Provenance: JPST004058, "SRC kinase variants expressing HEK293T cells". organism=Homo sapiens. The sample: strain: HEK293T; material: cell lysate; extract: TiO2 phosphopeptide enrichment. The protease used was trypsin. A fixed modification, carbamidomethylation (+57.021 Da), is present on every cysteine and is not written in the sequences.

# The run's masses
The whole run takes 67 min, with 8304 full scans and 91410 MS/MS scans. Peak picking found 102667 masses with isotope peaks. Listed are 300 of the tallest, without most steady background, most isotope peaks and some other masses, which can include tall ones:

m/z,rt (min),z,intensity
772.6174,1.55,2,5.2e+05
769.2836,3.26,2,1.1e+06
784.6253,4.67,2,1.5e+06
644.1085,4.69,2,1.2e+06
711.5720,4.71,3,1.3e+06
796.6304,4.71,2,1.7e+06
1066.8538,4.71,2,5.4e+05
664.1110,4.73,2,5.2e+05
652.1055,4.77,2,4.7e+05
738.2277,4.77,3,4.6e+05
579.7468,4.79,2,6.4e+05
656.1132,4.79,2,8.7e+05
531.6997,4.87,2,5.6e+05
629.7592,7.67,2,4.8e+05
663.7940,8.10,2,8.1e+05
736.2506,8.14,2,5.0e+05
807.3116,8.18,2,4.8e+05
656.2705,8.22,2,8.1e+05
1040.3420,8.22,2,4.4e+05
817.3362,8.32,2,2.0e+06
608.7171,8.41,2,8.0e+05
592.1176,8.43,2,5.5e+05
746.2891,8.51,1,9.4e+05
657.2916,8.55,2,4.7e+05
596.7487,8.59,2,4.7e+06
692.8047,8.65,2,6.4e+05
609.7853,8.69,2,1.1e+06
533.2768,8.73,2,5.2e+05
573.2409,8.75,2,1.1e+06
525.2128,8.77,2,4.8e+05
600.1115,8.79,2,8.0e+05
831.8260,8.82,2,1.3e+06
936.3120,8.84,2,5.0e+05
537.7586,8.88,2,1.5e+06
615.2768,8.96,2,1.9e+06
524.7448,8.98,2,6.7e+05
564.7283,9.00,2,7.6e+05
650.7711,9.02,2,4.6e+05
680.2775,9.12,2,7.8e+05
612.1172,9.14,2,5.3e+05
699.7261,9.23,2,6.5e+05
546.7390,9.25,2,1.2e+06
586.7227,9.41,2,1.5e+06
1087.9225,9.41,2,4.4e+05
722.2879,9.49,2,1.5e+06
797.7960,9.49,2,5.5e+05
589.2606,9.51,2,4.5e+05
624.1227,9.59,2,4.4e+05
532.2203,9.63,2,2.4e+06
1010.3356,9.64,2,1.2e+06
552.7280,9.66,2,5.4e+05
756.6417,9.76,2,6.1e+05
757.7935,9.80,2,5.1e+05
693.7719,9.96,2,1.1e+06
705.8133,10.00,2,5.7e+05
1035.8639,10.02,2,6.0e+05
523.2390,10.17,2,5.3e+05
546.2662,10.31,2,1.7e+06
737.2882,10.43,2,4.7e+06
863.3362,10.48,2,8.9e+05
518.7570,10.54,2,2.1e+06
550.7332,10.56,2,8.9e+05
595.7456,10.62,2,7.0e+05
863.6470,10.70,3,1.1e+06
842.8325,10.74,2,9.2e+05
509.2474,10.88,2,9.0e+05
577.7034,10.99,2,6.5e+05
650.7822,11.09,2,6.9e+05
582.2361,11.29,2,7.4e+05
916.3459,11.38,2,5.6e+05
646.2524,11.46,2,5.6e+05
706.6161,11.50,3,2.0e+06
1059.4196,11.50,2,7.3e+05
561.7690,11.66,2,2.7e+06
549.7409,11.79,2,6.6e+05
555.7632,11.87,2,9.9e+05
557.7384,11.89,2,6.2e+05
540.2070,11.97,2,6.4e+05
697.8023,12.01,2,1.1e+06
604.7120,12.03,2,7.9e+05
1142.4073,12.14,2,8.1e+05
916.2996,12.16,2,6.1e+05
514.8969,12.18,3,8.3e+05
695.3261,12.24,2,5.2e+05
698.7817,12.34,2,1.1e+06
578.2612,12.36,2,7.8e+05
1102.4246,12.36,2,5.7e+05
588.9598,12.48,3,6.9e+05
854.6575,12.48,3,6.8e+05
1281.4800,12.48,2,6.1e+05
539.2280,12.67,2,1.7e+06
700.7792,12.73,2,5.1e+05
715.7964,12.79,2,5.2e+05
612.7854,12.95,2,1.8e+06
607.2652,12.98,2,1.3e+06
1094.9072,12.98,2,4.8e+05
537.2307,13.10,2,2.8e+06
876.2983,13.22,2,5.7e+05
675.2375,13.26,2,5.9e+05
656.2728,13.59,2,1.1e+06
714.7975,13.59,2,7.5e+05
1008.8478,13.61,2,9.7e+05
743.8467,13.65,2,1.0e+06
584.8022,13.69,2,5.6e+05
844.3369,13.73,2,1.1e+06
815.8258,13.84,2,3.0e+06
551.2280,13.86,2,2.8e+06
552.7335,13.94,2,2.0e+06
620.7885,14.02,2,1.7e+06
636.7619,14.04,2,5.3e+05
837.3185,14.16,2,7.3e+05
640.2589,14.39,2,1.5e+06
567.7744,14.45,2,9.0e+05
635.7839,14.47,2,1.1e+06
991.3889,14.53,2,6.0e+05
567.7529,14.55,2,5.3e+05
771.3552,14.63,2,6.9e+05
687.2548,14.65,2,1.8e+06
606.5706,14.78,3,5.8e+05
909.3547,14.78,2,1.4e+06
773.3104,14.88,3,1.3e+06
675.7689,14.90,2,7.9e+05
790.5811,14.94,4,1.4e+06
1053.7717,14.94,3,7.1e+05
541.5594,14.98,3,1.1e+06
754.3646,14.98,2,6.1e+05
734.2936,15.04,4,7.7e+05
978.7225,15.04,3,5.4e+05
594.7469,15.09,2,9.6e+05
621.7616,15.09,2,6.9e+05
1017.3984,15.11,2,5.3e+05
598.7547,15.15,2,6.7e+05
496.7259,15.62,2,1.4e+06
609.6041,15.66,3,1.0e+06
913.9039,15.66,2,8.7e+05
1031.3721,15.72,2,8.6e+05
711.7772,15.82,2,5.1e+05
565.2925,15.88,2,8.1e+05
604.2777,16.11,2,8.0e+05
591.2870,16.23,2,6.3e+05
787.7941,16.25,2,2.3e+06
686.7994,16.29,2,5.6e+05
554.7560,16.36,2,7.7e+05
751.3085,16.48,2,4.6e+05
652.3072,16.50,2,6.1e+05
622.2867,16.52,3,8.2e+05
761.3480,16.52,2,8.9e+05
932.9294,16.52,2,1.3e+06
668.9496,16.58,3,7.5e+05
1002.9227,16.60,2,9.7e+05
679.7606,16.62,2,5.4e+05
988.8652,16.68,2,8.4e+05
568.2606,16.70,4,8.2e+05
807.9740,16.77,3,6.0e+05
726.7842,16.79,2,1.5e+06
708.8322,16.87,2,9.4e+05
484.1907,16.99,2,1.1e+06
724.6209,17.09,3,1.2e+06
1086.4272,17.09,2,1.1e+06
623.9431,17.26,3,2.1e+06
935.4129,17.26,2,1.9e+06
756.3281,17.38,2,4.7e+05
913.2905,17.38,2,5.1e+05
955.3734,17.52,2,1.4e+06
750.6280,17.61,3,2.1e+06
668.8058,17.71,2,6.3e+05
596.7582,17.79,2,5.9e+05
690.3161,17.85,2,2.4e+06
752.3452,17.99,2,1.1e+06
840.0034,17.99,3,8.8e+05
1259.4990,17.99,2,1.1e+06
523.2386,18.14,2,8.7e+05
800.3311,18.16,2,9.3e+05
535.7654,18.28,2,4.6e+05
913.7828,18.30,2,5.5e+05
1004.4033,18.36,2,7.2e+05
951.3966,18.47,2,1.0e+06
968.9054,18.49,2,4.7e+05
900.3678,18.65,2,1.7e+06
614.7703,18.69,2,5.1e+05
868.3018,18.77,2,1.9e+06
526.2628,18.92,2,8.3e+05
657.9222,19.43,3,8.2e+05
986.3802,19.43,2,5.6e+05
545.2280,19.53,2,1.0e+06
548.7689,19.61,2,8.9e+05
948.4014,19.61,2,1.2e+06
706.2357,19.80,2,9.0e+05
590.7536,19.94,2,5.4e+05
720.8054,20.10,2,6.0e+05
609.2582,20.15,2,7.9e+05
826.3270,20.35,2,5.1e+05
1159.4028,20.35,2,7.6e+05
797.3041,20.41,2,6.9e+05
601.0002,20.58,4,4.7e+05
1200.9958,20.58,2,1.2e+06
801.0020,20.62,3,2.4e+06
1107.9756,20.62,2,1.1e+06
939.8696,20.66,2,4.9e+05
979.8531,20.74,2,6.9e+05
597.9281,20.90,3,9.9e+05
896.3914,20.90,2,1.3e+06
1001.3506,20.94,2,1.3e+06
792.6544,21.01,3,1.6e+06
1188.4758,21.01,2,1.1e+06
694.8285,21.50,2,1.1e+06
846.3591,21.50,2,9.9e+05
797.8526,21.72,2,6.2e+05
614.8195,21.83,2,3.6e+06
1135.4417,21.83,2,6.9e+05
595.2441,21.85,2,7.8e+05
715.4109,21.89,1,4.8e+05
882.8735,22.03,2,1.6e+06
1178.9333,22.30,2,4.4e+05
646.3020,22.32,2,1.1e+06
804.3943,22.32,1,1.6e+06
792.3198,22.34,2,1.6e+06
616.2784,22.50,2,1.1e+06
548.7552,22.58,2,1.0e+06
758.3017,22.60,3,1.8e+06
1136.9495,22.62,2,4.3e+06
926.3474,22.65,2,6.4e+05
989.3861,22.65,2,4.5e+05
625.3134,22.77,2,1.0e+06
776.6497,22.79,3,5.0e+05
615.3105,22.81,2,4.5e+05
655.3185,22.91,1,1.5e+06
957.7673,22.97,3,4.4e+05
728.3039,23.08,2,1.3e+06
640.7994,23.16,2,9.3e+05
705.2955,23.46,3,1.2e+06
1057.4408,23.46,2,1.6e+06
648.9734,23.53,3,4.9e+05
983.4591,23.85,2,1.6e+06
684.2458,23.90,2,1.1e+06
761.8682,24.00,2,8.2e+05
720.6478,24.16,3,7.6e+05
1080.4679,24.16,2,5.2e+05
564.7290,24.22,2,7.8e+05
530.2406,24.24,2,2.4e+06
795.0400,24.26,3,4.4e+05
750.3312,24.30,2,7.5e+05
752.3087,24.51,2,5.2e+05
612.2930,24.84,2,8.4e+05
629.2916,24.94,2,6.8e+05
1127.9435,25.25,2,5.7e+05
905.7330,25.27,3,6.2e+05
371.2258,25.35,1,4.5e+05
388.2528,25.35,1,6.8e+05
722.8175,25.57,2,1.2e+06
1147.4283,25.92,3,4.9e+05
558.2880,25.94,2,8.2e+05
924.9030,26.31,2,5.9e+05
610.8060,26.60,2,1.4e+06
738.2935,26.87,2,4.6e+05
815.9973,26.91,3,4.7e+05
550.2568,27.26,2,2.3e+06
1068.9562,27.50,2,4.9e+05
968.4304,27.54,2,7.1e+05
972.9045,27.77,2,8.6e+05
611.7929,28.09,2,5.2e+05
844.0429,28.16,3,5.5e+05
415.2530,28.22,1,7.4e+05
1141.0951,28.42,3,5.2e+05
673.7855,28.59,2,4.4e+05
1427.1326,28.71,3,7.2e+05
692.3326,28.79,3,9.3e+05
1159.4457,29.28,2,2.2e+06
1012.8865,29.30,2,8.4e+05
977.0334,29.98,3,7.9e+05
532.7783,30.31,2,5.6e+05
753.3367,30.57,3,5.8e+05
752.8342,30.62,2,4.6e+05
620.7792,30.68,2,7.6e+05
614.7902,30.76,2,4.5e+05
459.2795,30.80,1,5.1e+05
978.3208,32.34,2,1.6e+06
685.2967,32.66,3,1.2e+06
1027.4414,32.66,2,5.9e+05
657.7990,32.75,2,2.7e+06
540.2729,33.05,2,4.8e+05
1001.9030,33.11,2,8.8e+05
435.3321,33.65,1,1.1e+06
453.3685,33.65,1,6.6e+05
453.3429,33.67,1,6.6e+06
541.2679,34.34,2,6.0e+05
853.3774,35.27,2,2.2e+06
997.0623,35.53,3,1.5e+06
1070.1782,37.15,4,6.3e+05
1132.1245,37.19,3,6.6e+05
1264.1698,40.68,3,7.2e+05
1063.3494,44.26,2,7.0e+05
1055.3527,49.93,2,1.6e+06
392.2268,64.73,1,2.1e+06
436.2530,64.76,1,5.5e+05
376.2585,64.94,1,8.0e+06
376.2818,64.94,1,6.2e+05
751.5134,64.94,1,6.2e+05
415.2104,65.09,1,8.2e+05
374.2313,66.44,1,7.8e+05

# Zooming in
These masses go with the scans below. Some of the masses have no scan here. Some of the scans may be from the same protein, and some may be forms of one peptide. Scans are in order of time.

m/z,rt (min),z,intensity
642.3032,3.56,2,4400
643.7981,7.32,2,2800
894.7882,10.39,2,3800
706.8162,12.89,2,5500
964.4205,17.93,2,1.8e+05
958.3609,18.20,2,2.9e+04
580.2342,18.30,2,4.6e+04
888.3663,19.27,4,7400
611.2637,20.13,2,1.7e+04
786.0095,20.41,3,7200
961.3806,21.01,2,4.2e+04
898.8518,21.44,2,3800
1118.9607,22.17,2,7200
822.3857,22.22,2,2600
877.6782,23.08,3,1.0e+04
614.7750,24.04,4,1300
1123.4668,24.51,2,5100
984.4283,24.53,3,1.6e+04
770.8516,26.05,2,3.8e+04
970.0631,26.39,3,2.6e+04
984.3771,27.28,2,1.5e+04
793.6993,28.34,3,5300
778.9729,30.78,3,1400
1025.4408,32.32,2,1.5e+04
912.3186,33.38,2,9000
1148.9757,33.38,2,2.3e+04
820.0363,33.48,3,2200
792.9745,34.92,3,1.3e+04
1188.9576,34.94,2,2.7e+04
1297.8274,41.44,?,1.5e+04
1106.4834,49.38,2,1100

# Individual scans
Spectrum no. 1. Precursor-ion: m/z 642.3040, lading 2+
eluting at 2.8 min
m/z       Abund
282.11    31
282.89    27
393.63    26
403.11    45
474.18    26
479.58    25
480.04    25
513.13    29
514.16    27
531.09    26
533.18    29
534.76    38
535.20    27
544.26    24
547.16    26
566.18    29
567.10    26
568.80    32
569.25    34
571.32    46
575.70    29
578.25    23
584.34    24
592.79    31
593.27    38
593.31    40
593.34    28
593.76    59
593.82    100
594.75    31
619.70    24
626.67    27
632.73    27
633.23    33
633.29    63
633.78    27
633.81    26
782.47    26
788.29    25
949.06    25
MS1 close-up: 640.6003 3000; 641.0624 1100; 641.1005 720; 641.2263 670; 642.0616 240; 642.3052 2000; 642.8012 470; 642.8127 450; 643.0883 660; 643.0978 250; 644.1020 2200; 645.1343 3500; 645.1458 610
Likeliest peptide: ESTSSKS(ph)PPRK
Assignment confidence: low, 45%
Competing matches: ESTSS(ph)KSPPRK [very low, 5%]; ESTS(ph)SKSPPRK [very low, 5%]; anything else [low, 45%]
Same sequence; the site is what is uncertain.
Protein: General transcription factor II-I (GTF2I, P78347), if the peptide is right
Interpreted peaks, taking the likeliest candidate:
| m/z | ion |
|---|---|
| 474.18 | b5-H2O |
| 569.25 | b10^2+ |
| 593.31 | p-H3PO4^2+ |
| 633.29 | p-H2O^2+ |
| 633.78 | p-NH3^2+ |

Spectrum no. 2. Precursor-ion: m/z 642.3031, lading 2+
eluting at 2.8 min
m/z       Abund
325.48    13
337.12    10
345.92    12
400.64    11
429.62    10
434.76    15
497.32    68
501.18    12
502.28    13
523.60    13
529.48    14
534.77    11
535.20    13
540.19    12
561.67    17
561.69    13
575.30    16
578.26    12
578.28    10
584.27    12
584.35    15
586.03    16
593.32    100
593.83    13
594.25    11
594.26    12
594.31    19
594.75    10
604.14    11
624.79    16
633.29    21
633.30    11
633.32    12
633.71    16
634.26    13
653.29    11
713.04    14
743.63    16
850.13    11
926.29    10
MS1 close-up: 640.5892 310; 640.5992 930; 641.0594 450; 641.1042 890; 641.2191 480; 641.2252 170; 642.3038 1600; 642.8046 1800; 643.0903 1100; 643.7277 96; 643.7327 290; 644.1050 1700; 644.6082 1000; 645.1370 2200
Likeliest peptide: ESTSS(ph)KSPPRK
Assignment confidence: low, 40%
Competing matches: ESTS(ph)SKSPPRK [very low, 35%]; ES(ph)TSSKSPPRK [very low, 10%]; anything else [very low, 15%]
Same sequence; the site is what is uncertain.
Protein: General transcription factor II-I (GTF2I, P78347)
Interpreted peaks, taking the likeliest candidate:
| m/z | ion |
|---|---|
| 434.76 | y8-H3PO4^2+ |
| 497.32 | y4 |
| 584.35 | y5 |
| 593.32 | p-H3PO4^2+ |
| 633.29 | p-H2O^2+ |

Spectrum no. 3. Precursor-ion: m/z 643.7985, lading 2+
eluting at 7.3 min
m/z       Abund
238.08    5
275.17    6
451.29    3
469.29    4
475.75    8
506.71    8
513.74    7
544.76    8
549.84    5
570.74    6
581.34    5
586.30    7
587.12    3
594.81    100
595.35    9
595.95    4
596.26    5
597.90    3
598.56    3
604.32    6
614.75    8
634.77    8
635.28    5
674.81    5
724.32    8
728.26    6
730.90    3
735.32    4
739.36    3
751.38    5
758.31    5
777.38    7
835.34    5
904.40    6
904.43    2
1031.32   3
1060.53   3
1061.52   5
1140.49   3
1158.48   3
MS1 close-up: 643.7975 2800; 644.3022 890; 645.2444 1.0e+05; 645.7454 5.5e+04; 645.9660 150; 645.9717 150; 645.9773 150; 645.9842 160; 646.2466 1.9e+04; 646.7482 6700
Likeliest peptide: KRPS(ph)EGNYQK
Assignment confidence: fairly high, 85%
Competing matches: anything else [very low, 15%]
Protein: Isoform B of F-box/WD repeat-containing protein 11 (FBXW11, Q9UKB1-3) (or a close relative)
Interpreted peaks:
| m/z | ion |
|---|---|
| 275.17 | y2 |
| 506.71 | b8^2+ |
| 570.74 | b9^2+ |
| 594.81 | p-H3PO4^2+ |
| 635.28 | p-NH3^2+ |
| 735.32 | b6 |
| 751.38 | b7-H3PO4 |
| 904.43 | y8-H3PO4 |
| 1060.53 | y9-H3PO4 |
| 1140.49 | b9 |
| 1158.48 | y9 |

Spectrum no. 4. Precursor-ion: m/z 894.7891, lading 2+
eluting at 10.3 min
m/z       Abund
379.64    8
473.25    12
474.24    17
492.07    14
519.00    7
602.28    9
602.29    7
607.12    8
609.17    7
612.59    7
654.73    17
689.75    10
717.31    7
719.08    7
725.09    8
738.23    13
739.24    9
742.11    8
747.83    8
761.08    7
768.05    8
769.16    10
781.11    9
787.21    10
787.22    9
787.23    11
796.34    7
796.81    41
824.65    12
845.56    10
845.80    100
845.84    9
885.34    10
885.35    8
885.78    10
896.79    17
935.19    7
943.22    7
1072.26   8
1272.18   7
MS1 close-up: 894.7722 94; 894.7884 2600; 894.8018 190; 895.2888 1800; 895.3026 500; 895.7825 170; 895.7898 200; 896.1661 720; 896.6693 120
Likeliest peptide: SKPS(ph)S(ph)S(ph)EEDEGPGDK
Assignment confidence: low, 40%
Competing matches: anything else [low, 60%]
Protein: DNA repair protein complementing XP-C cells (XPC, Q01831), if the peptide is right
Interpreted peaks:
| m/z | ion |
|---|---|
| 602.28 | y6 |
| 717.31 | y7 |
| 738.23 | y13-H3PO4^2+ |
| 787.22 | y13^2+ |
| 845.80 | p-H3PO4^2+ |
| 885.78 | p-H2O^2+ |
| 943.22 | b7 |
| 1072.26 | b8 |

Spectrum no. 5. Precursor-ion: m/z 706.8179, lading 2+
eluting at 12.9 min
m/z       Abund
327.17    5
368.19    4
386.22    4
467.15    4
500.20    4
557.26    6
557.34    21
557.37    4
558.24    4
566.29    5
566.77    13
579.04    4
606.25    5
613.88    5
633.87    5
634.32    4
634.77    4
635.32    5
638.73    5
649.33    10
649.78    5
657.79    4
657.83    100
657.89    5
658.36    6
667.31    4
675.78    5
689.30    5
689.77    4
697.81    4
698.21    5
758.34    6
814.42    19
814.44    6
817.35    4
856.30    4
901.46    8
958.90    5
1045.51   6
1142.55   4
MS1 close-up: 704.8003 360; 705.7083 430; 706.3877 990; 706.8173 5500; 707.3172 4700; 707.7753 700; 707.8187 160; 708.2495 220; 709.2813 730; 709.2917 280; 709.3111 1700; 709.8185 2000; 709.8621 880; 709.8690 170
Likeliest peptide: MLRRSDS(ph)PENK
Assignment confidence: very low, 35%
Competing matches: MLRRS(ph)DSPENK [very low, 25%]; anything else [low, 40%]
Same sequence; the site is what is uncertain.
Protein: WW domain-containing adapter protein with coiled-coil (WAC, Q9BTA9), if the peptide is right
Interpreted peaks, taking the likeliest candidate:
| m/z | ion |
|---|---|
| 557.34 | b4 |
| 657.83 | p-H3PO4^2+ |
| 697.81 | p-H2O^2+ |
| 758.34 | y7-H3PO4 |
| 856.30 | y7 |

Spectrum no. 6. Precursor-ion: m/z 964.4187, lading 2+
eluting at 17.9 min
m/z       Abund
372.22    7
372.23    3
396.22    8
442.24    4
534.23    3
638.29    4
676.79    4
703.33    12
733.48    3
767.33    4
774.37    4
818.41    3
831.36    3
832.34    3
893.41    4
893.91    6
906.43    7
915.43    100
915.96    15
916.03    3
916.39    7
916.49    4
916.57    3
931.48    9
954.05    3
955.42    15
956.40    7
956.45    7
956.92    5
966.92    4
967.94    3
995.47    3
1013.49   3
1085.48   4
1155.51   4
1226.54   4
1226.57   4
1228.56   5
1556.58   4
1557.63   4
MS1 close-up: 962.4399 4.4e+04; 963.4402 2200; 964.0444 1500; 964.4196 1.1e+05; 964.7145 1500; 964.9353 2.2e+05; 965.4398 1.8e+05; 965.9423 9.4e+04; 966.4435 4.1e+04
Likeliest peptide: SRPTSEGS(ph)DIESTEPQK
Assignment confidence: low, 45%
Competing matches: SRPTS(ph)EGSDIESTEPQK [very low, 25%]; S(ph)RPTSEGSDIESTEPQK [very low, 10%]; anything else [very low, 20%]
Same sequence; the site is what is uncertain.
Protein: La-related protein 7 (LARP7, Q4G0J3)
Interpreted peaks, taking the likeliest candidate:
| m/z | ion |
|---|---|
| 372.22 | y3 |
| 442.24 | b4 |
| 915.43 | p-H3PO4^2+ |
| 931.48 | y8 |
| 955.42 | p-H2O^2+ |
| 1228.56 | b12-H3PO4 |

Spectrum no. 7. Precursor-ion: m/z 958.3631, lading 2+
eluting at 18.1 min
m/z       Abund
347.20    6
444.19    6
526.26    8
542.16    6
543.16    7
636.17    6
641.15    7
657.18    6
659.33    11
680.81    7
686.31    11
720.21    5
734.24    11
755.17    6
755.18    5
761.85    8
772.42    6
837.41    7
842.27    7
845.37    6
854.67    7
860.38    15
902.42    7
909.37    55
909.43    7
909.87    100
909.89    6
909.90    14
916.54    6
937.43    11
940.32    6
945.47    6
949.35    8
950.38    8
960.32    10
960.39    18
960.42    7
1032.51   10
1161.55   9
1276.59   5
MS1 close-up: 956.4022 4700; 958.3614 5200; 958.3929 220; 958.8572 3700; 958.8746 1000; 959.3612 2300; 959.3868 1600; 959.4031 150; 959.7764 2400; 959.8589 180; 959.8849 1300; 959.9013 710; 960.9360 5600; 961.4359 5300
Likeliest peptide: AGY(ph)S(ph)TDESSSSSLHATR
Assignment confidence: low, 45%
Competing matches: AGY(ph)ST(ph)DESSSSSLHATR [very low, 30%]; AGYS(ph)T(ph)DESSSSSLHATR [very low, 15%]
Same sequence; the site is what is uncertain.
Protein: RNA-binding protein FXR2 (FXR2, P51116)
Interpreted peaks, taking the likeliest candidate:
| m/z | ion |
|---|---|
| 347.20 | y3 |
| 755.17 | b6 |
| 909.37 | p-H3PO4^2+ |
| 909.87 | p-H3PO4^2+ M+1 |
| 945.47 | y9 |
| 949.35 | p-H2O^2+ |
| 1032.51 | y10 |
| 1161.55 | y11 |
| 1276.59 | y12 |

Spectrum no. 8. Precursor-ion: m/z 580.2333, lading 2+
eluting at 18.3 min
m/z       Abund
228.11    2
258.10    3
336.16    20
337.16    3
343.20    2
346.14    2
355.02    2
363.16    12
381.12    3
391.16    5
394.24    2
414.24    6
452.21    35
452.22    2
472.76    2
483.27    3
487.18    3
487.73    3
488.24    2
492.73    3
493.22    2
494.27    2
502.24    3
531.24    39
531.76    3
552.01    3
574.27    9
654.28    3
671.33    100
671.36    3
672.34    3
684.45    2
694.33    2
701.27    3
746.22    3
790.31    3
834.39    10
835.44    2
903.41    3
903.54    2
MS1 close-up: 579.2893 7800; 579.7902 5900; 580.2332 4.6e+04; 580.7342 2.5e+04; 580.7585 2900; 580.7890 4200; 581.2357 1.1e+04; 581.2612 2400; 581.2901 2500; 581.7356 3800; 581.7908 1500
Likeliest peptide: SAS(ph)YPCAAPR
Assignment confidence: fairly high, 95%
Protein: Autophagy-related protein 9A (ATG9A, Q7Z3C6)
Interpreted peaks:
| m/z | ion |
|---|---|
| 336.16 | y6^2+ |
| 343.20 | y3 |
| 391.16 | b4-H3PO4 |
| 414.24 | y4 |
| 452.21 | y8-H3PO4^2+ |
| 487.73 | y9-H3PO4^2+ |
| 531.24 | p-H3PO4^2+ |
| 574.27 | y5 |
| 654.28 | y6-NH3 |
| 671.33 | y6 |
| 746.22 | b6 |
| 790.31 | b8-H3PO4 |
| 834.39 | y7 |
| 903.41 | y8-H3PO4 |

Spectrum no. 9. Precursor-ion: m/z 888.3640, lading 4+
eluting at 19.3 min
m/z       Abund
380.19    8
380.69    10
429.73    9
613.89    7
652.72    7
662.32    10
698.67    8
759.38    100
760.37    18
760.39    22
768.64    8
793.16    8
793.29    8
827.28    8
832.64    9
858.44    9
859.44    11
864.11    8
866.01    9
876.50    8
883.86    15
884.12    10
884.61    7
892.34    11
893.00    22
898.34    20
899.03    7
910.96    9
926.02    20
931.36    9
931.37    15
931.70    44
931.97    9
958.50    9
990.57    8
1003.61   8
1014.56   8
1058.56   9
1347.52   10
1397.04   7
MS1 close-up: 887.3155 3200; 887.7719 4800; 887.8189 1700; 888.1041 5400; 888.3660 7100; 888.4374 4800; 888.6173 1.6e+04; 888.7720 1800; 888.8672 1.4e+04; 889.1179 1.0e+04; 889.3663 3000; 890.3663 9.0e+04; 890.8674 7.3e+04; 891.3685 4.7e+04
Likeliest peptide: no confident match

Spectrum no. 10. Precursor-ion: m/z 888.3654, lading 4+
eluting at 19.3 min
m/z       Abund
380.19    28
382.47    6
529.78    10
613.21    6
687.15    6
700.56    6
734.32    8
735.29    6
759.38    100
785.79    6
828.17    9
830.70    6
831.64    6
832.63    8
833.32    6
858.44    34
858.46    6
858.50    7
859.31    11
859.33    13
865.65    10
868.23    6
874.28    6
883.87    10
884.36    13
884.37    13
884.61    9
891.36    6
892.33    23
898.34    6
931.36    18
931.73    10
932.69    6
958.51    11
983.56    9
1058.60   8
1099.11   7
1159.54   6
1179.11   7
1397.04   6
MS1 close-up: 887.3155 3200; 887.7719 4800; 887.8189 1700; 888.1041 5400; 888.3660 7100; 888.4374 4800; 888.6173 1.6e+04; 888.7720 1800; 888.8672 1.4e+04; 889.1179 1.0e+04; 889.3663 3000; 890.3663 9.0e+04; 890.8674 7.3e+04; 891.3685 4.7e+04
Likeliest peptide: no reliable match

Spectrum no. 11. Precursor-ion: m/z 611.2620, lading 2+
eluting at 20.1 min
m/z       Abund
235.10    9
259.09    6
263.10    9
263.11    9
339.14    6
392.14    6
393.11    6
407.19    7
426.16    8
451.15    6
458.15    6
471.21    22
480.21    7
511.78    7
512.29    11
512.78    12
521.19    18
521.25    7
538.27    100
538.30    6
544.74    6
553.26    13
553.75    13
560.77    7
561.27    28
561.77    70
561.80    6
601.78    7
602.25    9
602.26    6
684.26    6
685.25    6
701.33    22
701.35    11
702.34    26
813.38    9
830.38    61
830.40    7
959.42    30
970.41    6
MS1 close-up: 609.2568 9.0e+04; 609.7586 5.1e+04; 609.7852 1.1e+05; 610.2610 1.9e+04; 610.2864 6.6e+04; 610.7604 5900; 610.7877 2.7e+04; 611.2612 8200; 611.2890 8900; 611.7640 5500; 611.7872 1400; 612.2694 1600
Likeliest peptide: DFEEYPEHR
Assignment confidence: high, 99%
Protein: Exportin-1 (XPO1, O14980)
Interpreted peaks:
| m/z | ion |
|---|---|
| 263.10 | b2 |
| 471.21 | y7-H2O^2+ |
| 480.21 | y7^2+ |
| 521.19 | b4 |
| 521.25 | y4-NH3 |
| 538.27 | y4 |
| 544.74 | y8-H2O^2+ |
| 553.75 | y8^2+ |
| 602.26 | p-H2O^2+ |
| 684.26 | b5 |
| 701.33 | y5 |
| 830.38 | y6 |
| 959.42 | y7 |

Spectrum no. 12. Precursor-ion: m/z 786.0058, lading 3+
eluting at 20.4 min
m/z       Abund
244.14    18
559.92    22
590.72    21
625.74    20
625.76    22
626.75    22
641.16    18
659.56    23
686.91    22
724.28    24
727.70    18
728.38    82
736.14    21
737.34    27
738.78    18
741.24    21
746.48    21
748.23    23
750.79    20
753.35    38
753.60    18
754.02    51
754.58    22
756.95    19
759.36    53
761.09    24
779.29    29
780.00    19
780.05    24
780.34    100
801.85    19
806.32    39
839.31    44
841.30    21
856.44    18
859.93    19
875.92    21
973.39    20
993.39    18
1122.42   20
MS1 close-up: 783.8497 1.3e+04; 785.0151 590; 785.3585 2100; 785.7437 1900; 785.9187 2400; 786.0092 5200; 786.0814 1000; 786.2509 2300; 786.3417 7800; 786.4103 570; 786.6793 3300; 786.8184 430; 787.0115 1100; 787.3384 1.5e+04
Likeliest peptide: RSS(ph)AGGGGEPGEGAYSQPGYHVR
Assignment confidence: low, 50%
Competing matches: RS(ph)SAGGGGEPGEGAYSQPGYHVR [low, 40%]
Same sequence; the site is what is uncertain.
Protein: Ankyrin repeat domain-containing protein 26 (ANKRD26, Q9UPS8)
Interpreted peaks, taking the likeliest candidate:
| m/z | ion |
|---|---|
| 244.14 | b2 |
| 625.74 | b14^2+ |
| 728.38 | y6 |
| 750.79 | b16^2+ |
| 753.35 | p-H3PO4^3+ |
| 759.36 | y14^2+ |
| 780.00 | p-H2O^3+ |
| 780.34 | p-NH3^3+ |
| 839.31 | b9 |
| 856.44 | y7 |
| 973.39 | b20^2+ |
| 1122.42 | b12 |

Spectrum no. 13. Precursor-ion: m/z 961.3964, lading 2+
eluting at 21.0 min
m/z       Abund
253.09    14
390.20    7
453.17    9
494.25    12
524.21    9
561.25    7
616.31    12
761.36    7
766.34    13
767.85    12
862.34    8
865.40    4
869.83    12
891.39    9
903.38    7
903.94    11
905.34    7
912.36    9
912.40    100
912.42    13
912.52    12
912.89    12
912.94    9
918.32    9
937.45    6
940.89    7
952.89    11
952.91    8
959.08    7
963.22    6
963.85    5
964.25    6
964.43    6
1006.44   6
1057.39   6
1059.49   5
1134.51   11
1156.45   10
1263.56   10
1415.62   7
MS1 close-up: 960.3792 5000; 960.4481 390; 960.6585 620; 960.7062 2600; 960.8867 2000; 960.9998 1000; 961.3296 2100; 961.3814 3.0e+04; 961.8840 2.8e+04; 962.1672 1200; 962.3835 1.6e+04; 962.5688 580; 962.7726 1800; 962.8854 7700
Likeliest peptide: AAEHDLEVAS(ph)EEEQER
Assignment confidence: fairly high, 90%
Protein: Ankyrin repeat domain-containing protein 26 (ANKRD26, Q9UPS8)
Interpreted peaks:
| m/z | ion |
|---|---|
| 253.09 | int(HD) |
| 453.17 | int(AEHD) |
| 524.21 | b5 |
| 561.25 | y4 |
| 766.34 | b7 |
| 865.40 | b8 |
| 912.40 | p-H3PO4^2+ |
| 952.89 | p-NH3^2+ |
| 1057.39 | y8 |
| 1134.51 | b11-H3PO4 |
| 1156.45 | y9 |
| 1263.56 | b12-H3PO4 |
| 1415.62 | y12-H3PO4 |

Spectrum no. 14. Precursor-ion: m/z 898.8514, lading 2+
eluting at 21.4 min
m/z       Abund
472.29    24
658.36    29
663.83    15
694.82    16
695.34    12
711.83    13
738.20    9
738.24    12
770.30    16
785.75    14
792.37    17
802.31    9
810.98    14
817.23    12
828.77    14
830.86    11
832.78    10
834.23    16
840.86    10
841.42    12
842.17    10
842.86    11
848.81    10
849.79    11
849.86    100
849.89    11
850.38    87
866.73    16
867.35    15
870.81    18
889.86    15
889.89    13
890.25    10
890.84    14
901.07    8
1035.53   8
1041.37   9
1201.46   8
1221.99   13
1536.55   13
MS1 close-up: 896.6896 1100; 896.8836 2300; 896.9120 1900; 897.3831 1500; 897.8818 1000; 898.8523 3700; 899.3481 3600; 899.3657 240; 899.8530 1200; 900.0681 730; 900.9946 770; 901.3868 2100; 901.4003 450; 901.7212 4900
Likeliest peptide: RGS(ph)LEM(ox)SS(ph)DGEPLSR
Assignment confidence: very low, 30%
Competing matches: RGS(ph)LEM(ox)S(ph)SDGEPLSR [very low, 15%]; RGSLEM(ox)S(ph)S(ph)DGEPLSR [very low, 10%]; anything else [low, 45%]
Same sequence; the site is what is uncertain.
Protein: Zinc finger protein AEBP2 (AEBP2, Q6ZN18), if the peptide is right
Interpreted peaks, taking the likeliest candidate:
| m/z | ion |
|---|---|
| 472.29 | y4 |
| 658.36 | y6 |
| 770.30 | b6 |
| 849.86 | p-H3PO4^2+ |
| 889.86 | p-H2O^2+ |
| 1041.37 | b9-H3PO4 |

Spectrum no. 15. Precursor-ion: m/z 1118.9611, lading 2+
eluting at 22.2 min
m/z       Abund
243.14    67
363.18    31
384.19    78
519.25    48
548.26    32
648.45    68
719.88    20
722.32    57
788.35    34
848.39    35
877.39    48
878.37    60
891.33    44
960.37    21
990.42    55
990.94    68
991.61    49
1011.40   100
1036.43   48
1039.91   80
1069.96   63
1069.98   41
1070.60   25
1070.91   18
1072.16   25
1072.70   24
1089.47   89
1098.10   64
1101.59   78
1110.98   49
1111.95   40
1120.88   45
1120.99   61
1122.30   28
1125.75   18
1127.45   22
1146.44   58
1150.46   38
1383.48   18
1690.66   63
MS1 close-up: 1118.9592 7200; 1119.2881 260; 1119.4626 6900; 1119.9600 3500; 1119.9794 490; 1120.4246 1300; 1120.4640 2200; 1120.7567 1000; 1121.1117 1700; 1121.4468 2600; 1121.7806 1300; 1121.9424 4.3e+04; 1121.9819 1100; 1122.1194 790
Likeliest peptide: TGGPAYGPSSDVSTAS(ph)ETESEK
Assignment confidence: very low, 30%
Competing matches: TGGPAYGPSSDVST(ph)ASETESEK [very low, 20%]; TGGPAYGPSSDVS(ph)TASETESEK [very low, 20%]; TGGPAYGPSSDVSTASET(ph)ESEK [very low, 10%]; anything else [very low, 20%]
Same sequence; the site is what is uncertain.
Protein: RNA-binding protein FXR2 (FXR2, P51116)
Interpreted peaks, taking the likeliest candidate:
| m/z | ion |
|---|---|
| 363.18 | y3 |
| 384.19 | b5 |
| 722.32 | y6 |
| 788.35 | b9 |
| 878.37 | y17-H3PO4^2+ |
| 960.37 | y8 |
| 990.42 | b11 |
| 990.94 | y20-H3PO4^2+ |
| 1011.40 | y19^2+ |
| 1039.91 | y20^2+ |
| 1069.96 | p-H3PO4^2+ |
| 1089.47 | b12 |
| 1690.66 | y16 |

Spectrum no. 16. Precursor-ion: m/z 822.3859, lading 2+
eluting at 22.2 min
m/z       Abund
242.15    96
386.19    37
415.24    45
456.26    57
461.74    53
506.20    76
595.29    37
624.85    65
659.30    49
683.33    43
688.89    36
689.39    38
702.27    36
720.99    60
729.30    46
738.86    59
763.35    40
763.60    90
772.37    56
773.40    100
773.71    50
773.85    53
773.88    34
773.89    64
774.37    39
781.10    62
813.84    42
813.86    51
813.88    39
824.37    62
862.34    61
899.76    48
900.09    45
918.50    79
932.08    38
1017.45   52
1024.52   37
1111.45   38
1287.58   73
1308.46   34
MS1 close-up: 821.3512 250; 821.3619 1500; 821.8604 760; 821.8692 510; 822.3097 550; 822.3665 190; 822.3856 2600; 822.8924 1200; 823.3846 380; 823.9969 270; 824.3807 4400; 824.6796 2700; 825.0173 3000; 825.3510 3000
Likeliest peptide: S(ph)TQESLTAGGTDLKR
Assignment confidence: very low, 30%
Competing matches: STQES(ph)LTAGGTDLKR [very low, 25%]; ST(ph)QESLTAGGTDLKR [very low, 5%]; anything else [low, 40%]
Same sequence; the site is what is uncertain.
Protein: Leucine-rich repeat-containing protein 41 (LRRC41, Q15345), if the peptide is right
Interpreted peaks, taking the likeliest candidate:
| m/z | ion |
|---|---|
| 689.39 | y6 |
| 773.40 | p-H3PO4^2+ |
| 813.88 | p-NH3^2+ |
| 918.50 | y9 |

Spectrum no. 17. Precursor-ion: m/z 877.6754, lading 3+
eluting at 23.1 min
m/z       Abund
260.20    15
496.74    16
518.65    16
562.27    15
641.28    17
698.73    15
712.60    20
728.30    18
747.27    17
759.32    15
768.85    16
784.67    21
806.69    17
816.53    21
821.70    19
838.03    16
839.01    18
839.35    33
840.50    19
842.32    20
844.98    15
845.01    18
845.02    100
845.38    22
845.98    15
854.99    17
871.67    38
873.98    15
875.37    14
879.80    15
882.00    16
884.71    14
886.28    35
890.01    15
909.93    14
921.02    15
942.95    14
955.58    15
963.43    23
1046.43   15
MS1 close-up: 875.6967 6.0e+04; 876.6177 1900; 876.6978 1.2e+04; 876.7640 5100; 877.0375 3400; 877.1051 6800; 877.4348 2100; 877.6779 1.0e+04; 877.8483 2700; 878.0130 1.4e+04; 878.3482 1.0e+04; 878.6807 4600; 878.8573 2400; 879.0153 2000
Likeliest peptide: no confident match

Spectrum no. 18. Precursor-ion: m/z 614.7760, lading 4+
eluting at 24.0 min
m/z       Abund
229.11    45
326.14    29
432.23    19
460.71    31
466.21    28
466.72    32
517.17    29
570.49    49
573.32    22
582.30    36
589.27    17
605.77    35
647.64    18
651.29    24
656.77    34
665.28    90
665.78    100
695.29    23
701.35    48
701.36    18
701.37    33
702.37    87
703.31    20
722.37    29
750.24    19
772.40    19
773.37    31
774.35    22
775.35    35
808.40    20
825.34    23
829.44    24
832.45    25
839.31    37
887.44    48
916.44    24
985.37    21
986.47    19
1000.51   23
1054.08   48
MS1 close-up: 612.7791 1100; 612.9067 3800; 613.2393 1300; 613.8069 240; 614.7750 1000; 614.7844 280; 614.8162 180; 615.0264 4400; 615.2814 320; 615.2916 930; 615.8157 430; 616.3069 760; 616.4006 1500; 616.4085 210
Likeliest peptide: SHTS(ph)EGAHLDITPNSGAAGNSAGPK
Assignment confidence: low, 45%
Competing matches: S(ph)HTSEGAHLDITPNSGAAGNSAGPK [very low, 30%]; SHTSEGAHLDIT(ph)PNSGAAGNSAGPK [very low, 15%]; anything else [very low, 10%]
Same sequence; the site is what is uncertain.
Protein: Protein NDRG1 (NDRG1, Q92597)
Interpreted peaks, taking the likeliest candidate:
| m/z | ion |
|---|---|
| 326.14 | b3 |
| 665.28 | b12^2+ |
| 665.78 | b12^2+ M+1 |
| 701.36 | y8 |
| 750.24 | b7 |
| 772.40 | y9 |
| 916.44 | y11 |

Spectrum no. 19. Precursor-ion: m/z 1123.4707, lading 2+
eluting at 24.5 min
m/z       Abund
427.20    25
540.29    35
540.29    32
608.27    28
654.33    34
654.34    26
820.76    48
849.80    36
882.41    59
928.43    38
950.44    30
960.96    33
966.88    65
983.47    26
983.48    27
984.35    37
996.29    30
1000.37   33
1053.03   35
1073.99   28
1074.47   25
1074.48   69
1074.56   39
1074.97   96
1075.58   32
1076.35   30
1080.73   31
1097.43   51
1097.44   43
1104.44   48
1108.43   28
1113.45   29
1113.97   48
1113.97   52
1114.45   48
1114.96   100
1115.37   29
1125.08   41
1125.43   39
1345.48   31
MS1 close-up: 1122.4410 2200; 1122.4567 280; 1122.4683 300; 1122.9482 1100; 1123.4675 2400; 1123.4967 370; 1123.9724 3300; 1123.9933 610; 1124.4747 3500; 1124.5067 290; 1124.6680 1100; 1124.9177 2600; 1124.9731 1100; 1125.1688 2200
Likeliest peptide: LNSQDS(ph)YNNFTNNNPGNPR
Assignment confidence: very low, 30%
Competing matches: LNSQDSY(ph)NNFTNNNPGNPR [very low, 20%]; LNSQDSYNNFT(ph)NNNPGNPR [very low, 5%]; anything else [low, 45%]
Same sequence; the site is what is uncertain.
Protein: BCAS3 microtubule associated cell migration factor (BCAS3, Q9H6U6), if the peptide is right
Interpreted peaks, taking the likeliest candidate:
| m/z | ion |
|---|---|
| 540.29 | y5 |
| 654.33 | y6 |
| 882.41 | y8 |
| 983.47 | y9 |
| 984.35 | b8-H2O |
| 1074.48 | p-H3PO4^2+ |
| 1114.45 | p-H2O^2+ |
| 1114.96 | p-NH3^2+ |

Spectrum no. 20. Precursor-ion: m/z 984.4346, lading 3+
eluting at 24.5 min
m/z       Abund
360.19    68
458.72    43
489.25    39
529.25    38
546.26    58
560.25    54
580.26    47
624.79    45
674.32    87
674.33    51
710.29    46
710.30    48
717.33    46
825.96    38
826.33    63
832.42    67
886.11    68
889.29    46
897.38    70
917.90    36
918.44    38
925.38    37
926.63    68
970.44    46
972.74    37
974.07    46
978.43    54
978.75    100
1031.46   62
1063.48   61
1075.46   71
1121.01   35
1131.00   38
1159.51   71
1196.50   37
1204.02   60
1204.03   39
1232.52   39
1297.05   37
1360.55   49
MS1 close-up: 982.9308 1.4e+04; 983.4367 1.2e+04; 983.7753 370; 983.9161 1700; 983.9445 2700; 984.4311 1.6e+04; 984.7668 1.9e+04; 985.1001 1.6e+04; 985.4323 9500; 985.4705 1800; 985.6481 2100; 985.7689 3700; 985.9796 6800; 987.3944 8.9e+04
Likeliest peptide: RPQY(ph)SNPPVQGEVMEGADNQGAGEQGR
Assignment confidence: medium, 80%
Competing matches: RPQYS(ph)NPPVQGEVMEGADNQGAGEQGR [very low, 20%]
Same sequence; the site is what is uncertain.
Protein: Y-box-binding protein 1 (YBX1, P67809)
Interpreted peaks, taking the likeliest candidate:
| m/z | ion |
|---|---|
| 360.19 | y3 |
| 458.72 | y9^2+ |
| 489.25 | y4 |
| 529.25 | y5-NH3 |
| 546.26 | y5 |
| 560.25 | b9^2+ |
| 580.26 | y12^2+ |
| 674.32 | y7 |
| 710.30 | y14^2+ |
| 717.33 | b12^2+ |
| 826.33 | b6 |
| 978.43 | p-H2O^3+ |
| 978.75 | p-NH3^3+ |
| 1031.46 | y10 |
| 1063.48 | y21^2+ |
| 1075.46 | b19^2+ |
| 1159.51 | y12 |
| 1360.55 | b25^2+ |

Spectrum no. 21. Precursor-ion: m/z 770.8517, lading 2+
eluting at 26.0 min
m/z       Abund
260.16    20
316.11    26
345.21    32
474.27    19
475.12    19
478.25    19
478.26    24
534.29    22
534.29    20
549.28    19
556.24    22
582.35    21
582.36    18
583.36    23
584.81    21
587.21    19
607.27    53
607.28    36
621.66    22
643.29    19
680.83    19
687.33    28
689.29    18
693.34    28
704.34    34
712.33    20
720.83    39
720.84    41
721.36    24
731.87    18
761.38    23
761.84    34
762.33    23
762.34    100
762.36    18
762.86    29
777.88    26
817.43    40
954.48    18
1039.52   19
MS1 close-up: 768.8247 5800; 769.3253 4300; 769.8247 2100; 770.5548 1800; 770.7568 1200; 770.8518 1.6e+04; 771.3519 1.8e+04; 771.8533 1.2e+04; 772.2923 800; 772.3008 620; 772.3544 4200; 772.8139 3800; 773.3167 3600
Likeliest peptide: YET(ph)IHLTEEPTK
Assignment confidence: low, 60%
Competing matches: Y(ph)ETIHLTEEPTK [very low, 30%]
Same sequence; the site is what is uncertain.
Protein: Activity-dependent neuroprotector homeobox protein (ADNP, Q9H2P0)
Interpreted peaks, taking the likeliest candidate:
| m/z | ion |
|---|---|
| 534.29 | y9^2+ |
| 587.21 | b4 |
| 704.34 | y6 |
| 761.84 | p-H2O^2+ |
| 762.33 | p-NH3^2+ |
| 817.43 | y7 |
| 954.48 | y8 |

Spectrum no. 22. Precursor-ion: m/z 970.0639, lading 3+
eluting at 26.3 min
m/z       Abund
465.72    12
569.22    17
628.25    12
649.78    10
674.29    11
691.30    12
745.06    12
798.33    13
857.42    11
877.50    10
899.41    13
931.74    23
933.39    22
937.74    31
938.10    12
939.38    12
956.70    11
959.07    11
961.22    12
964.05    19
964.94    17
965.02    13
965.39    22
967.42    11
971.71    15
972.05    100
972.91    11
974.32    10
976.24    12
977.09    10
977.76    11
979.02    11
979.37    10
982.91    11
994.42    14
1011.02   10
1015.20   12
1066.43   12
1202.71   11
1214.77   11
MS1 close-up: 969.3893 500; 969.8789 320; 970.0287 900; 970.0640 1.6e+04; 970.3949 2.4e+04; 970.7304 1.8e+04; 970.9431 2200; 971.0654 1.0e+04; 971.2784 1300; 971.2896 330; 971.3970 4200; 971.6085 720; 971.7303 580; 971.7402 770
Likeliest peptide: unknown

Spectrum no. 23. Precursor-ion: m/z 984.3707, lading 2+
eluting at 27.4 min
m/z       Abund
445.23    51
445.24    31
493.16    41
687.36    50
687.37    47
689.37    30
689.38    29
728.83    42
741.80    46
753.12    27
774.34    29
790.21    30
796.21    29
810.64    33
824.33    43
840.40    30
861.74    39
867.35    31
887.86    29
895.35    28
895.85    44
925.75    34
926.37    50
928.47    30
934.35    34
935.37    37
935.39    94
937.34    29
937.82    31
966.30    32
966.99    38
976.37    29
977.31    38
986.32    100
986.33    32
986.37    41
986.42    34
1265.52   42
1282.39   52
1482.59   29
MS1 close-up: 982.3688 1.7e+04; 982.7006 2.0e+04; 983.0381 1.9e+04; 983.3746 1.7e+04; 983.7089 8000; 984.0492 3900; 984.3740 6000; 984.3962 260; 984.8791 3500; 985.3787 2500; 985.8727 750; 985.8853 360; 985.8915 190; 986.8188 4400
Likeliest peptide: WSVASRPGS(ph)QEGCYSGC
Assignment confidence: low, 50%
Competing matches: anything else [low, 50%]
Protein: Afadin- and alpha-actinin-binding protein (SSX2IP, Q9Y2D8), if the peptide is right
Interpreted peaks:
| m/z | ion |
|---|---|
| 687.36 | b6 |
| 741.80 | b13^2+ |
| 774.34 | b14-H3PO4^2+ |
| 895.35 | b16^2+ |
| 895.85 | b16^2+ M+1 |
| 935.39 | p-H3PO4^2+ |
| 1265.52 | b11 |
| 1482.59 | b13 |

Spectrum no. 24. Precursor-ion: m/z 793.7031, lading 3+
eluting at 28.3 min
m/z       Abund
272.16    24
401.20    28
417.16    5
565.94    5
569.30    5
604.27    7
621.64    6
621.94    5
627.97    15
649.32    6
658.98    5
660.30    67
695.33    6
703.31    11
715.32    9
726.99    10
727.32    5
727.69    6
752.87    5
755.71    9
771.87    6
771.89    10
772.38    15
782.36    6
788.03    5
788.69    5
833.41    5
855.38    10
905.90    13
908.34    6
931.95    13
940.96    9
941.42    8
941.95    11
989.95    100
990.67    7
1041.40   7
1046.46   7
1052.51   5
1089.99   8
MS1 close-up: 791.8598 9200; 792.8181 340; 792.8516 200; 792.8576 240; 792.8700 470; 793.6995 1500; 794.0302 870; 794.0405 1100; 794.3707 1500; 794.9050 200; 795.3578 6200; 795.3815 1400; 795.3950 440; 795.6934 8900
Likeliest peptide: SLAEPATS(ph)PGGNAEALATEGGDKR
Assignment confidence: fairly high, 85%
Competing matches: anything else [very low, 15%]
Protein: Zinc finger and BTB domain-containing protein 17 (ZBTB17, Q13105)
Interpreted peaks:
| m/z | ion |
|---|---|
| 272.16 | b3 |
| 401.20 | b4 |
| 569.30 | b6 |
| 703.31 | y21^3+ |
| 726.99 | y22^3+ |
| 771.87 | y16^2+ |
| 788.03 | p-NH3^3+ |
| 833.41 | y8 |
| 855.38 | y17^2+ |
| 905.90 | y18^2+ |
| 940.96 | y20-H3PO4^2+ |
| 941.42 | y19^2+ |
| 989.95 | y20^2+ |
| 1089.99 | y22^2+ |

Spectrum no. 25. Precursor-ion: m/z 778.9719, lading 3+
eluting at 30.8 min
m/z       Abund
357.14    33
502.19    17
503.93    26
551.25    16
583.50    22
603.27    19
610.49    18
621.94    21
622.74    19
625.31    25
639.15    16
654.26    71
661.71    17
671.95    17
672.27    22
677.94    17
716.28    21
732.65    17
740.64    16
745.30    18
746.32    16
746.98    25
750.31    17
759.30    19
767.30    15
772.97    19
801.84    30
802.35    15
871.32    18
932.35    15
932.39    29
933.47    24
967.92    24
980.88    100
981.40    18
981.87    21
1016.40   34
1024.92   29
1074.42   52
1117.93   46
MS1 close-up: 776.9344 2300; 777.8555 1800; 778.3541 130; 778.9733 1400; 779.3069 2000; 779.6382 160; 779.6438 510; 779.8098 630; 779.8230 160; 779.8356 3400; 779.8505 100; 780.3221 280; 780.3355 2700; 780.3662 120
Likeliest peptide: TSDAPYDSADDWSEHIS(ph)SSGK
Assignment confidence: very low, 30%
Competing matches: TSDAPYDSADDWSEHISS(ph)SGK [very low, 20%]; TSDAPYDSADDWS(ph)EHISSSGK [very low, 20%]; TSDAPYDSADDWSEHISSS(ph)GK [very low, 15%]; anything else [very low, 15%]
Same sequence; the site is what is uncertain.
Protein: WW domain-containing adapter protein with coiled-coil (WAC, Q9BTA9)
Interpreted peaks, taking the likeliest candidate:
| m/z | ion |
|---|---|
| 357.14 | b4-H2O |
| 677.94 | y18^3+ |
| 716.28 | y19^3+ |
| 746.32 | p-H3PO4^3+ |
| 750.31 | b7 |
| 772.97 | p-H2O^3+ |
| 801.84 | y15-H3PO4^2+ |
| 932.35 | y16^2+ |
| 980.88 | y17^2+ |
| 1016.40 | y18^2+ |
| 1024.92 | y19-H3PO4^2+ |

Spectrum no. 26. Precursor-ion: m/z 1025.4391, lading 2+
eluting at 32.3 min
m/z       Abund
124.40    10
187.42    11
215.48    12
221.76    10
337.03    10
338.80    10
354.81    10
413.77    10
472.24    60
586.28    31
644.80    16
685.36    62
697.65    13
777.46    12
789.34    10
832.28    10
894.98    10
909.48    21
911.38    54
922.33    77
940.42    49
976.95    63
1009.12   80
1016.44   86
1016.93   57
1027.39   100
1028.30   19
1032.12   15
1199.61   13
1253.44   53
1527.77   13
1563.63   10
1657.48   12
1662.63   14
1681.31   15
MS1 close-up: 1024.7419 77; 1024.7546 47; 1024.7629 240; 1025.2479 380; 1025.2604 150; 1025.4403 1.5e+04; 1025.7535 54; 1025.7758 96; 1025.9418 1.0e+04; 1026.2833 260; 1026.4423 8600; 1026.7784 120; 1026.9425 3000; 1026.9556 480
Likeliest peptide: AASIENVLQDSS(ph)PEHCGR
Assignment confidence: low, 60%
Competing matches: AASIENVLQDS(ph)SPEHCGR [very low, 30%]
Same sequence; the site is what is uncertain.
Protein: E3 ubiquitin-protein ligase MGRN1 (MGRN1, O60291)
Interpreted peaks, taking the likeliest candidate:
| m/z | ion |
|---|---|
| 472.24 | b5 |
| 586.28 | b6 |
| 685.36 | b7 |
| 909.48 | b9-NH3 |
| 911.38 | y8-H3PO4 |
| 922.33 | y7 |
| 1016.44 | p-H2O^2+ |
| 1016.93 | p-NH3^2+ |

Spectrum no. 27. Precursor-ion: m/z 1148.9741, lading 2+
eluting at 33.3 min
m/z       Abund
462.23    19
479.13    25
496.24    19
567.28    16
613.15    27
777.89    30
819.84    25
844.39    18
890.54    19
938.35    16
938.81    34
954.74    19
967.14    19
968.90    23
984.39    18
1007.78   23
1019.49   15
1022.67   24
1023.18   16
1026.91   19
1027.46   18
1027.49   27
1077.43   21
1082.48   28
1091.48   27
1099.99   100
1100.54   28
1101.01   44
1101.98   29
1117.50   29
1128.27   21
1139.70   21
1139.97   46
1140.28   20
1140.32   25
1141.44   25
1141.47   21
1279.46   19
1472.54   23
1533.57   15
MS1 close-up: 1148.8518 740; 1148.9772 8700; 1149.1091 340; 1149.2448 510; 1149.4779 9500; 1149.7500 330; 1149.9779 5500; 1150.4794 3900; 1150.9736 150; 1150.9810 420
Likeliest peptide: LMHNAS(ph)DSEVDQDDVVEWK
Assignment confidence: low, 45%
Competing matches: LMHNASDS(ph)EVDQDDVVEWK [low, 40%]
Same sequence; the site is what is uncertain.
Protein: Activity-dependent neuroprotector homeobox protein (ADNP, Q9H2P0)
Interpreted peaks, taking the likeliest candidate:
| m/z | ion |
|---|---|
| 462.23 | y3 |
| 496.24 | b4 |
| 567.28 | b5 |
| 819.84 | b15-H3PO4^2+ |
| 1026.91 | y17^2+ |
| 1099.99 | p-H3PO4^2+ |
| 1139.97 | p-H2O^2+ |
| 1279.46 | b11 |

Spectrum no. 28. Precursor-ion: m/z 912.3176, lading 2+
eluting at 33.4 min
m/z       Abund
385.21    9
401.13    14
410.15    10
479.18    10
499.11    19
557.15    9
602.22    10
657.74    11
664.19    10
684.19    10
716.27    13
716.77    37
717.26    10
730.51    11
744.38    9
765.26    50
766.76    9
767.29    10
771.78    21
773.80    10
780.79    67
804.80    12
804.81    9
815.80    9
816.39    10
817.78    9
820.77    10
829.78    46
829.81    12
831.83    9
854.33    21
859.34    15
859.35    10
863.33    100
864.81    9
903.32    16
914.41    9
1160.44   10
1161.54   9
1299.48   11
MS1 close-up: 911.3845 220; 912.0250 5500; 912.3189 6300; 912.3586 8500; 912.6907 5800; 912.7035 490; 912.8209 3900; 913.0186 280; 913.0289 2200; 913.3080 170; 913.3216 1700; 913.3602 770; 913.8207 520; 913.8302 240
Likeliest peptide: EVRDEDDDWSS(ph)DEF
Assignment confidence: low, 55%
Competing matches: EVRDEDDDWS(ph)SDEF [low, 45%]
Same sequence; the site is what is uncertain.
Protein: DNA-directed RNA polymerase II subunit GRINL1A (POLR2M, P0CAP2)
Interpreted peaks, taking the likeliest candidate:
| m/z | ion |
|---|---|
| 385.21 | b3 |
| 410.15 | y3 |
| 479.18 | y4-H3PO4 |
| 499.11 | int(SS(ph)DE) |
| 664.19 | y5 |
| 716.27 | b12-H3PO4^2+ |
| 765.26 | b12^2+ |
| 780.79 | b13-H3PO4^2+ |
| 820.77 | b13-H2O^2+ |
| 829.78 | b13^2+ |
| 859.34 | b7 |
| 863.33 | p-H3PO4^2+ |
| 903.32 | p-H2O^2+ |
| 1160.44 | b9 |

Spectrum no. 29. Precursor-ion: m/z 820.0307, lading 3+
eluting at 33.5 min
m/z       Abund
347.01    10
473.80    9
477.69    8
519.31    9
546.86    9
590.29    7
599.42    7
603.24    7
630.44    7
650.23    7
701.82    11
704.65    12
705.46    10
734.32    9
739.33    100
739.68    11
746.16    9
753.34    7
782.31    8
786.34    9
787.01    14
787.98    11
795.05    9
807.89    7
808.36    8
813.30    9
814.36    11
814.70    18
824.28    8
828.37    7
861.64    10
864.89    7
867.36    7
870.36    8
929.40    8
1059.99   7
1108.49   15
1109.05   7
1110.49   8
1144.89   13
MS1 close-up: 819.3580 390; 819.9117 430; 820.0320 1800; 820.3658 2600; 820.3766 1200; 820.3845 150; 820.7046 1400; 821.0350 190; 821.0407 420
Likeliest peptide: EIPFNEDPNPNTHSSGPST(ph)PLK
Assignment confidence: very low, 25%
Competing matches: EIPFNEDPNPNTHSSGPS(ph)TPLK [very low, 15%]; EIPFNEDPNPNTHSS(ph)GPSTPLK [very low, 10%]; EIPFNEDPNPNTHS(ph)SGPSTPLK [very low, 5%]; anything else [low, 45%]
Same sequence; the site is what is uncertain.
Protein: C2 domain-containing protein 5 (C2CD5, Q86YS7), if the peptide is right
Interpreted peaks, taking the likeliest candidate:
| m/z | ion |
|---|---|
| 701.82 | y13^2+ |
| 739.33 | y20^3+ |
| 753.34 | b13^2+ |
| 814.36 | p-NH3^3+ |
| 864.89 | y16^2+ |
| 929.40 | y17^2+ |
| 1108.49 | y20^2+ |

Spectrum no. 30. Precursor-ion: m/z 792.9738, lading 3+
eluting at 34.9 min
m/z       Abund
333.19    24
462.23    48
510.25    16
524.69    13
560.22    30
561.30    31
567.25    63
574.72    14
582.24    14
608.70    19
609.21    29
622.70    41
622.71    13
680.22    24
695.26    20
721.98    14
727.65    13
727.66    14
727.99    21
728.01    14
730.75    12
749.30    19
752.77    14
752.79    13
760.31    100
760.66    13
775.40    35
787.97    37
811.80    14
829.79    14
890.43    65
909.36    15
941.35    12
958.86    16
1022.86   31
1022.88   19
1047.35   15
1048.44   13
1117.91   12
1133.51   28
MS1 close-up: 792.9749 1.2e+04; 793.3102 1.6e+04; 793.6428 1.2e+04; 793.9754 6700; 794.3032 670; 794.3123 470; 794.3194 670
Likeliest peptide: LMHNAS(ph)DS(ph)EVDQDDVVEWK
Assignment confidence: high, 99%
Protein: Activity-dependent neuroprotector homeobox protein (ADNP, Q9H2P0)
Interpreted peaks:
| m/z | ion |
|---|---|
| 333.19 | y2 |
| 462.23 | y3 |
| 561.30 | y4 |
| 567.25 | y9^2+ |
| 622.70 | b10^2+ |
| 680.22 | b11^2+ |
| 695.26 | b12-H3PO4^2+ |
| 752.77 | b13-H3PO4^2+ |
| 760.31 | p-H3PO4^3+ |
| 775.40 | y6 |
| 890.43 | y7 |
| 909.36 | b16-H3PO4^2+ |
| 941.35 | y15^2+ |
| 1022.86 | b17^2+ |
| 1047.35 | b9-H3PO4 |
| 1133.51 | y9 |

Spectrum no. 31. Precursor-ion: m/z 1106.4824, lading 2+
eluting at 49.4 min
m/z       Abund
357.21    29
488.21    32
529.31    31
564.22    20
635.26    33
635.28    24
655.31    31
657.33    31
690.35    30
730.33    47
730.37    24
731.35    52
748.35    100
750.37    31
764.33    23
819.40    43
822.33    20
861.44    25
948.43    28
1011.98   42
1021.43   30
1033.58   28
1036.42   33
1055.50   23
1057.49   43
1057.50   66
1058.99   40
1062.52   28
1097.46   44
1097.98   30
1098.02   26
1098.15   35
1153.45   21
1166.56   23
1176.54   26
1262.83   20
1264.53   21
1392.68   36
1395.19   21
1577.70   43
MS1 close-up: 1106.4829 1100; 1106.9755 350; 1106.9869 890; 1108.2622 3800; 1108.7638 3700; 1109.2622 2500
Likeliest peptide: TAFDEAIAELDTLS(ph)EESYK
Assignment confidence: low, 45%
Competing matches: TAFDEAIAELDTLSEES(ph)YK [very low, 25%]; TAFDEAIAELDTLSEESY(ph)K [very low, 10%]; TAFDEAIAELDT(ph)LSEESYK [very low, 5%]
Same sequence; the site is what is uncertain.
Protein: 14-3-3 protein zeta/delta (YWHAZ, P63104)
Interpreted peaks, taking the likeliest candidate:
| m/z | ion |
|---|---|
| 564.22 | b5 |
| 635.26 | b6 |
| 730.33 | b7-H2O |
| 748.35 | b7 |
| 819.40 | b8 |
| 948.43 | b9 |
| 1036.42 | y8 |
| 1057.50 | p-H3PO4^2+ |
| 1097.46 | p-H2O^2+ |
| 1097.98 | p-NH3^2+ |
| 1166.56 | y10-H3PO4 |
| 1176.54 | b11 |
| 1264.53 | y10 |
| 1577.70 | y13 |

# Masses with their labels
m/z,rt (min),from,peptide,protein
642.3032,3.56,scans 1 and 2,ESTSSKS(ph)PPRK (only a guess),"GTF2I, if the peptide is right"
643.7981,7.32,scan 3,KRPS(ph)EGNYQK,FBXW11 (or a close relative)
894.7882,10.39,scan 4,SKPS(ph)S(ph)S(ph)EEDEGPGDK (only a guess),"XPC, if the peptide is right"
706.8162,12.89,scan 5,MLRRSDS(ph)PENK (only a guess),"WAC, if the peptide is right"
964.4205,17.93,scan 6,SRPTSEGS(ph)DIESTEPQK (site uncertain),LARP7
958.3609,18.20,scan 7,AGY(ph)S(ph)TDESSSSSLHATR (site uncertain),FXR2
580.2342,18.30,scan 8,SAS(ph)YPCAAPR,ATG9A
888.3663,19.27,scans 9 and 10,not assigned,-
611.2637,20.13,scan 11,DFEEYPEHR,XPO1
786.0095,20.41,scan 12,RSS(ph)AGGGGEPGEGAYSQPGYHVR (site uncertain),ANKRD26
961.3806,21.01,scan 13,AAEHDLEVAS(ph)EEEQER,ANKRD26
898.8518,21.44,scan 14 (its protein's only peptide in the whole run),RGS(ph)LEM(ox)SS(ph)DGEPLSR (only a guess),"AEBP2, if the peptide is right (rests on one peptide)"
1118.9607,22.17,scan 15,TGGPAYGPSSDVSTAS(ph)ETESEK (site uncertain),FXR2
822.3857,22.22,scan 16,S(ph)TQESLTAGGTDLKR (only a guess),"LRRC41, if the peptide is right"
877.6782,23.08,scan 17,not assigned,-
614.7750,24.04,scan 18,SHTS(ph)EGAHLDITPNSGAAGNSAGPK (site uncertain),NDRG1
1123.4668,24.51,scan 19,LNSQDS(ph)YNNFTNNNPGNPR (only a guess),"BCAS3, if the peptide is right"
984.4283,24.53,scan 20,RPQY(ph)SNPPVQGEVMEGADNQGAGEQGR (site uncertain),YBX1
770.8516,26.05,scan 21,YET(ph)IHLTEEPTK (site uncertain),ADNP
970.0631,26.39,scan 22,not assigned,-
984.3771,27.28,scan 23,WSVASRPGS(ph)QEGCYSGC (only a guess),"SSX2IP, if the peptide is right"
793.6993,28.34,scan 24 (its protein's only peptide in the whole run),SLAEPATS(ph)PGGNAEALATEGGDKR,ZBTB17 (rests on one peptide)
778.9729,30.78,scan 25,TSDAPYDSADDWSEHIS(ph)SSGK (site uncertain),WAC
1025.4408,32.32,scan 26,AASIENVLQDSS(ph)PEHCGR (site uncertain),MGRN1
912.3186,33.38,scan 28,EVRDEDDDWSS(ph)DEF (site uncertain),POLR2M
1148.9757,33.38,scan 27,LMHNAS(ph)DSEVDQDDVVEWK (site uncertain),ADNP
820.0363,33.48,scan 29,EIPFNEDPNPNTHSSGPST(ph)PLK (only a guess),"C2CD5, if the peptide is right"
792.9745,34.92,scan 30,LMHNAS(ph)DS(ph)EVDQDDVVEWK,ADNP
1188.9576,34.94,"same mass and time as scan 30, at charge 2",LMHNAS(ph)DS(ph)EVDQDDVVEWK,ADNP
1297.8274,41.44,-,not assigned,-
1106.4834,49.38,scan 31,TAFDEAIAELDTLS(ph)EESYK (site uncertain),YWHAZ

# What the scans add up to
- Scans 7 and 15: 2 peptides of RNA-binding protein FXR2 (FXR2, P51116). These scans cover residues 407-423 and 438-459 of its 673 residues.
- Scans 12 and 13: 2 peptides of Ankyrin repeat domain-containing protein 26 (ANKRD26, Q9UPS8). These scans cover residues 21-43 and 521-536 of its 1710 residues.
- Scans 21, 27 and 30: 2 peptides of Activity-dependent neuroprotector homeobox protein (ADNP, Q9H2P0). These scans cover residues 936-966 of its 1102 residues.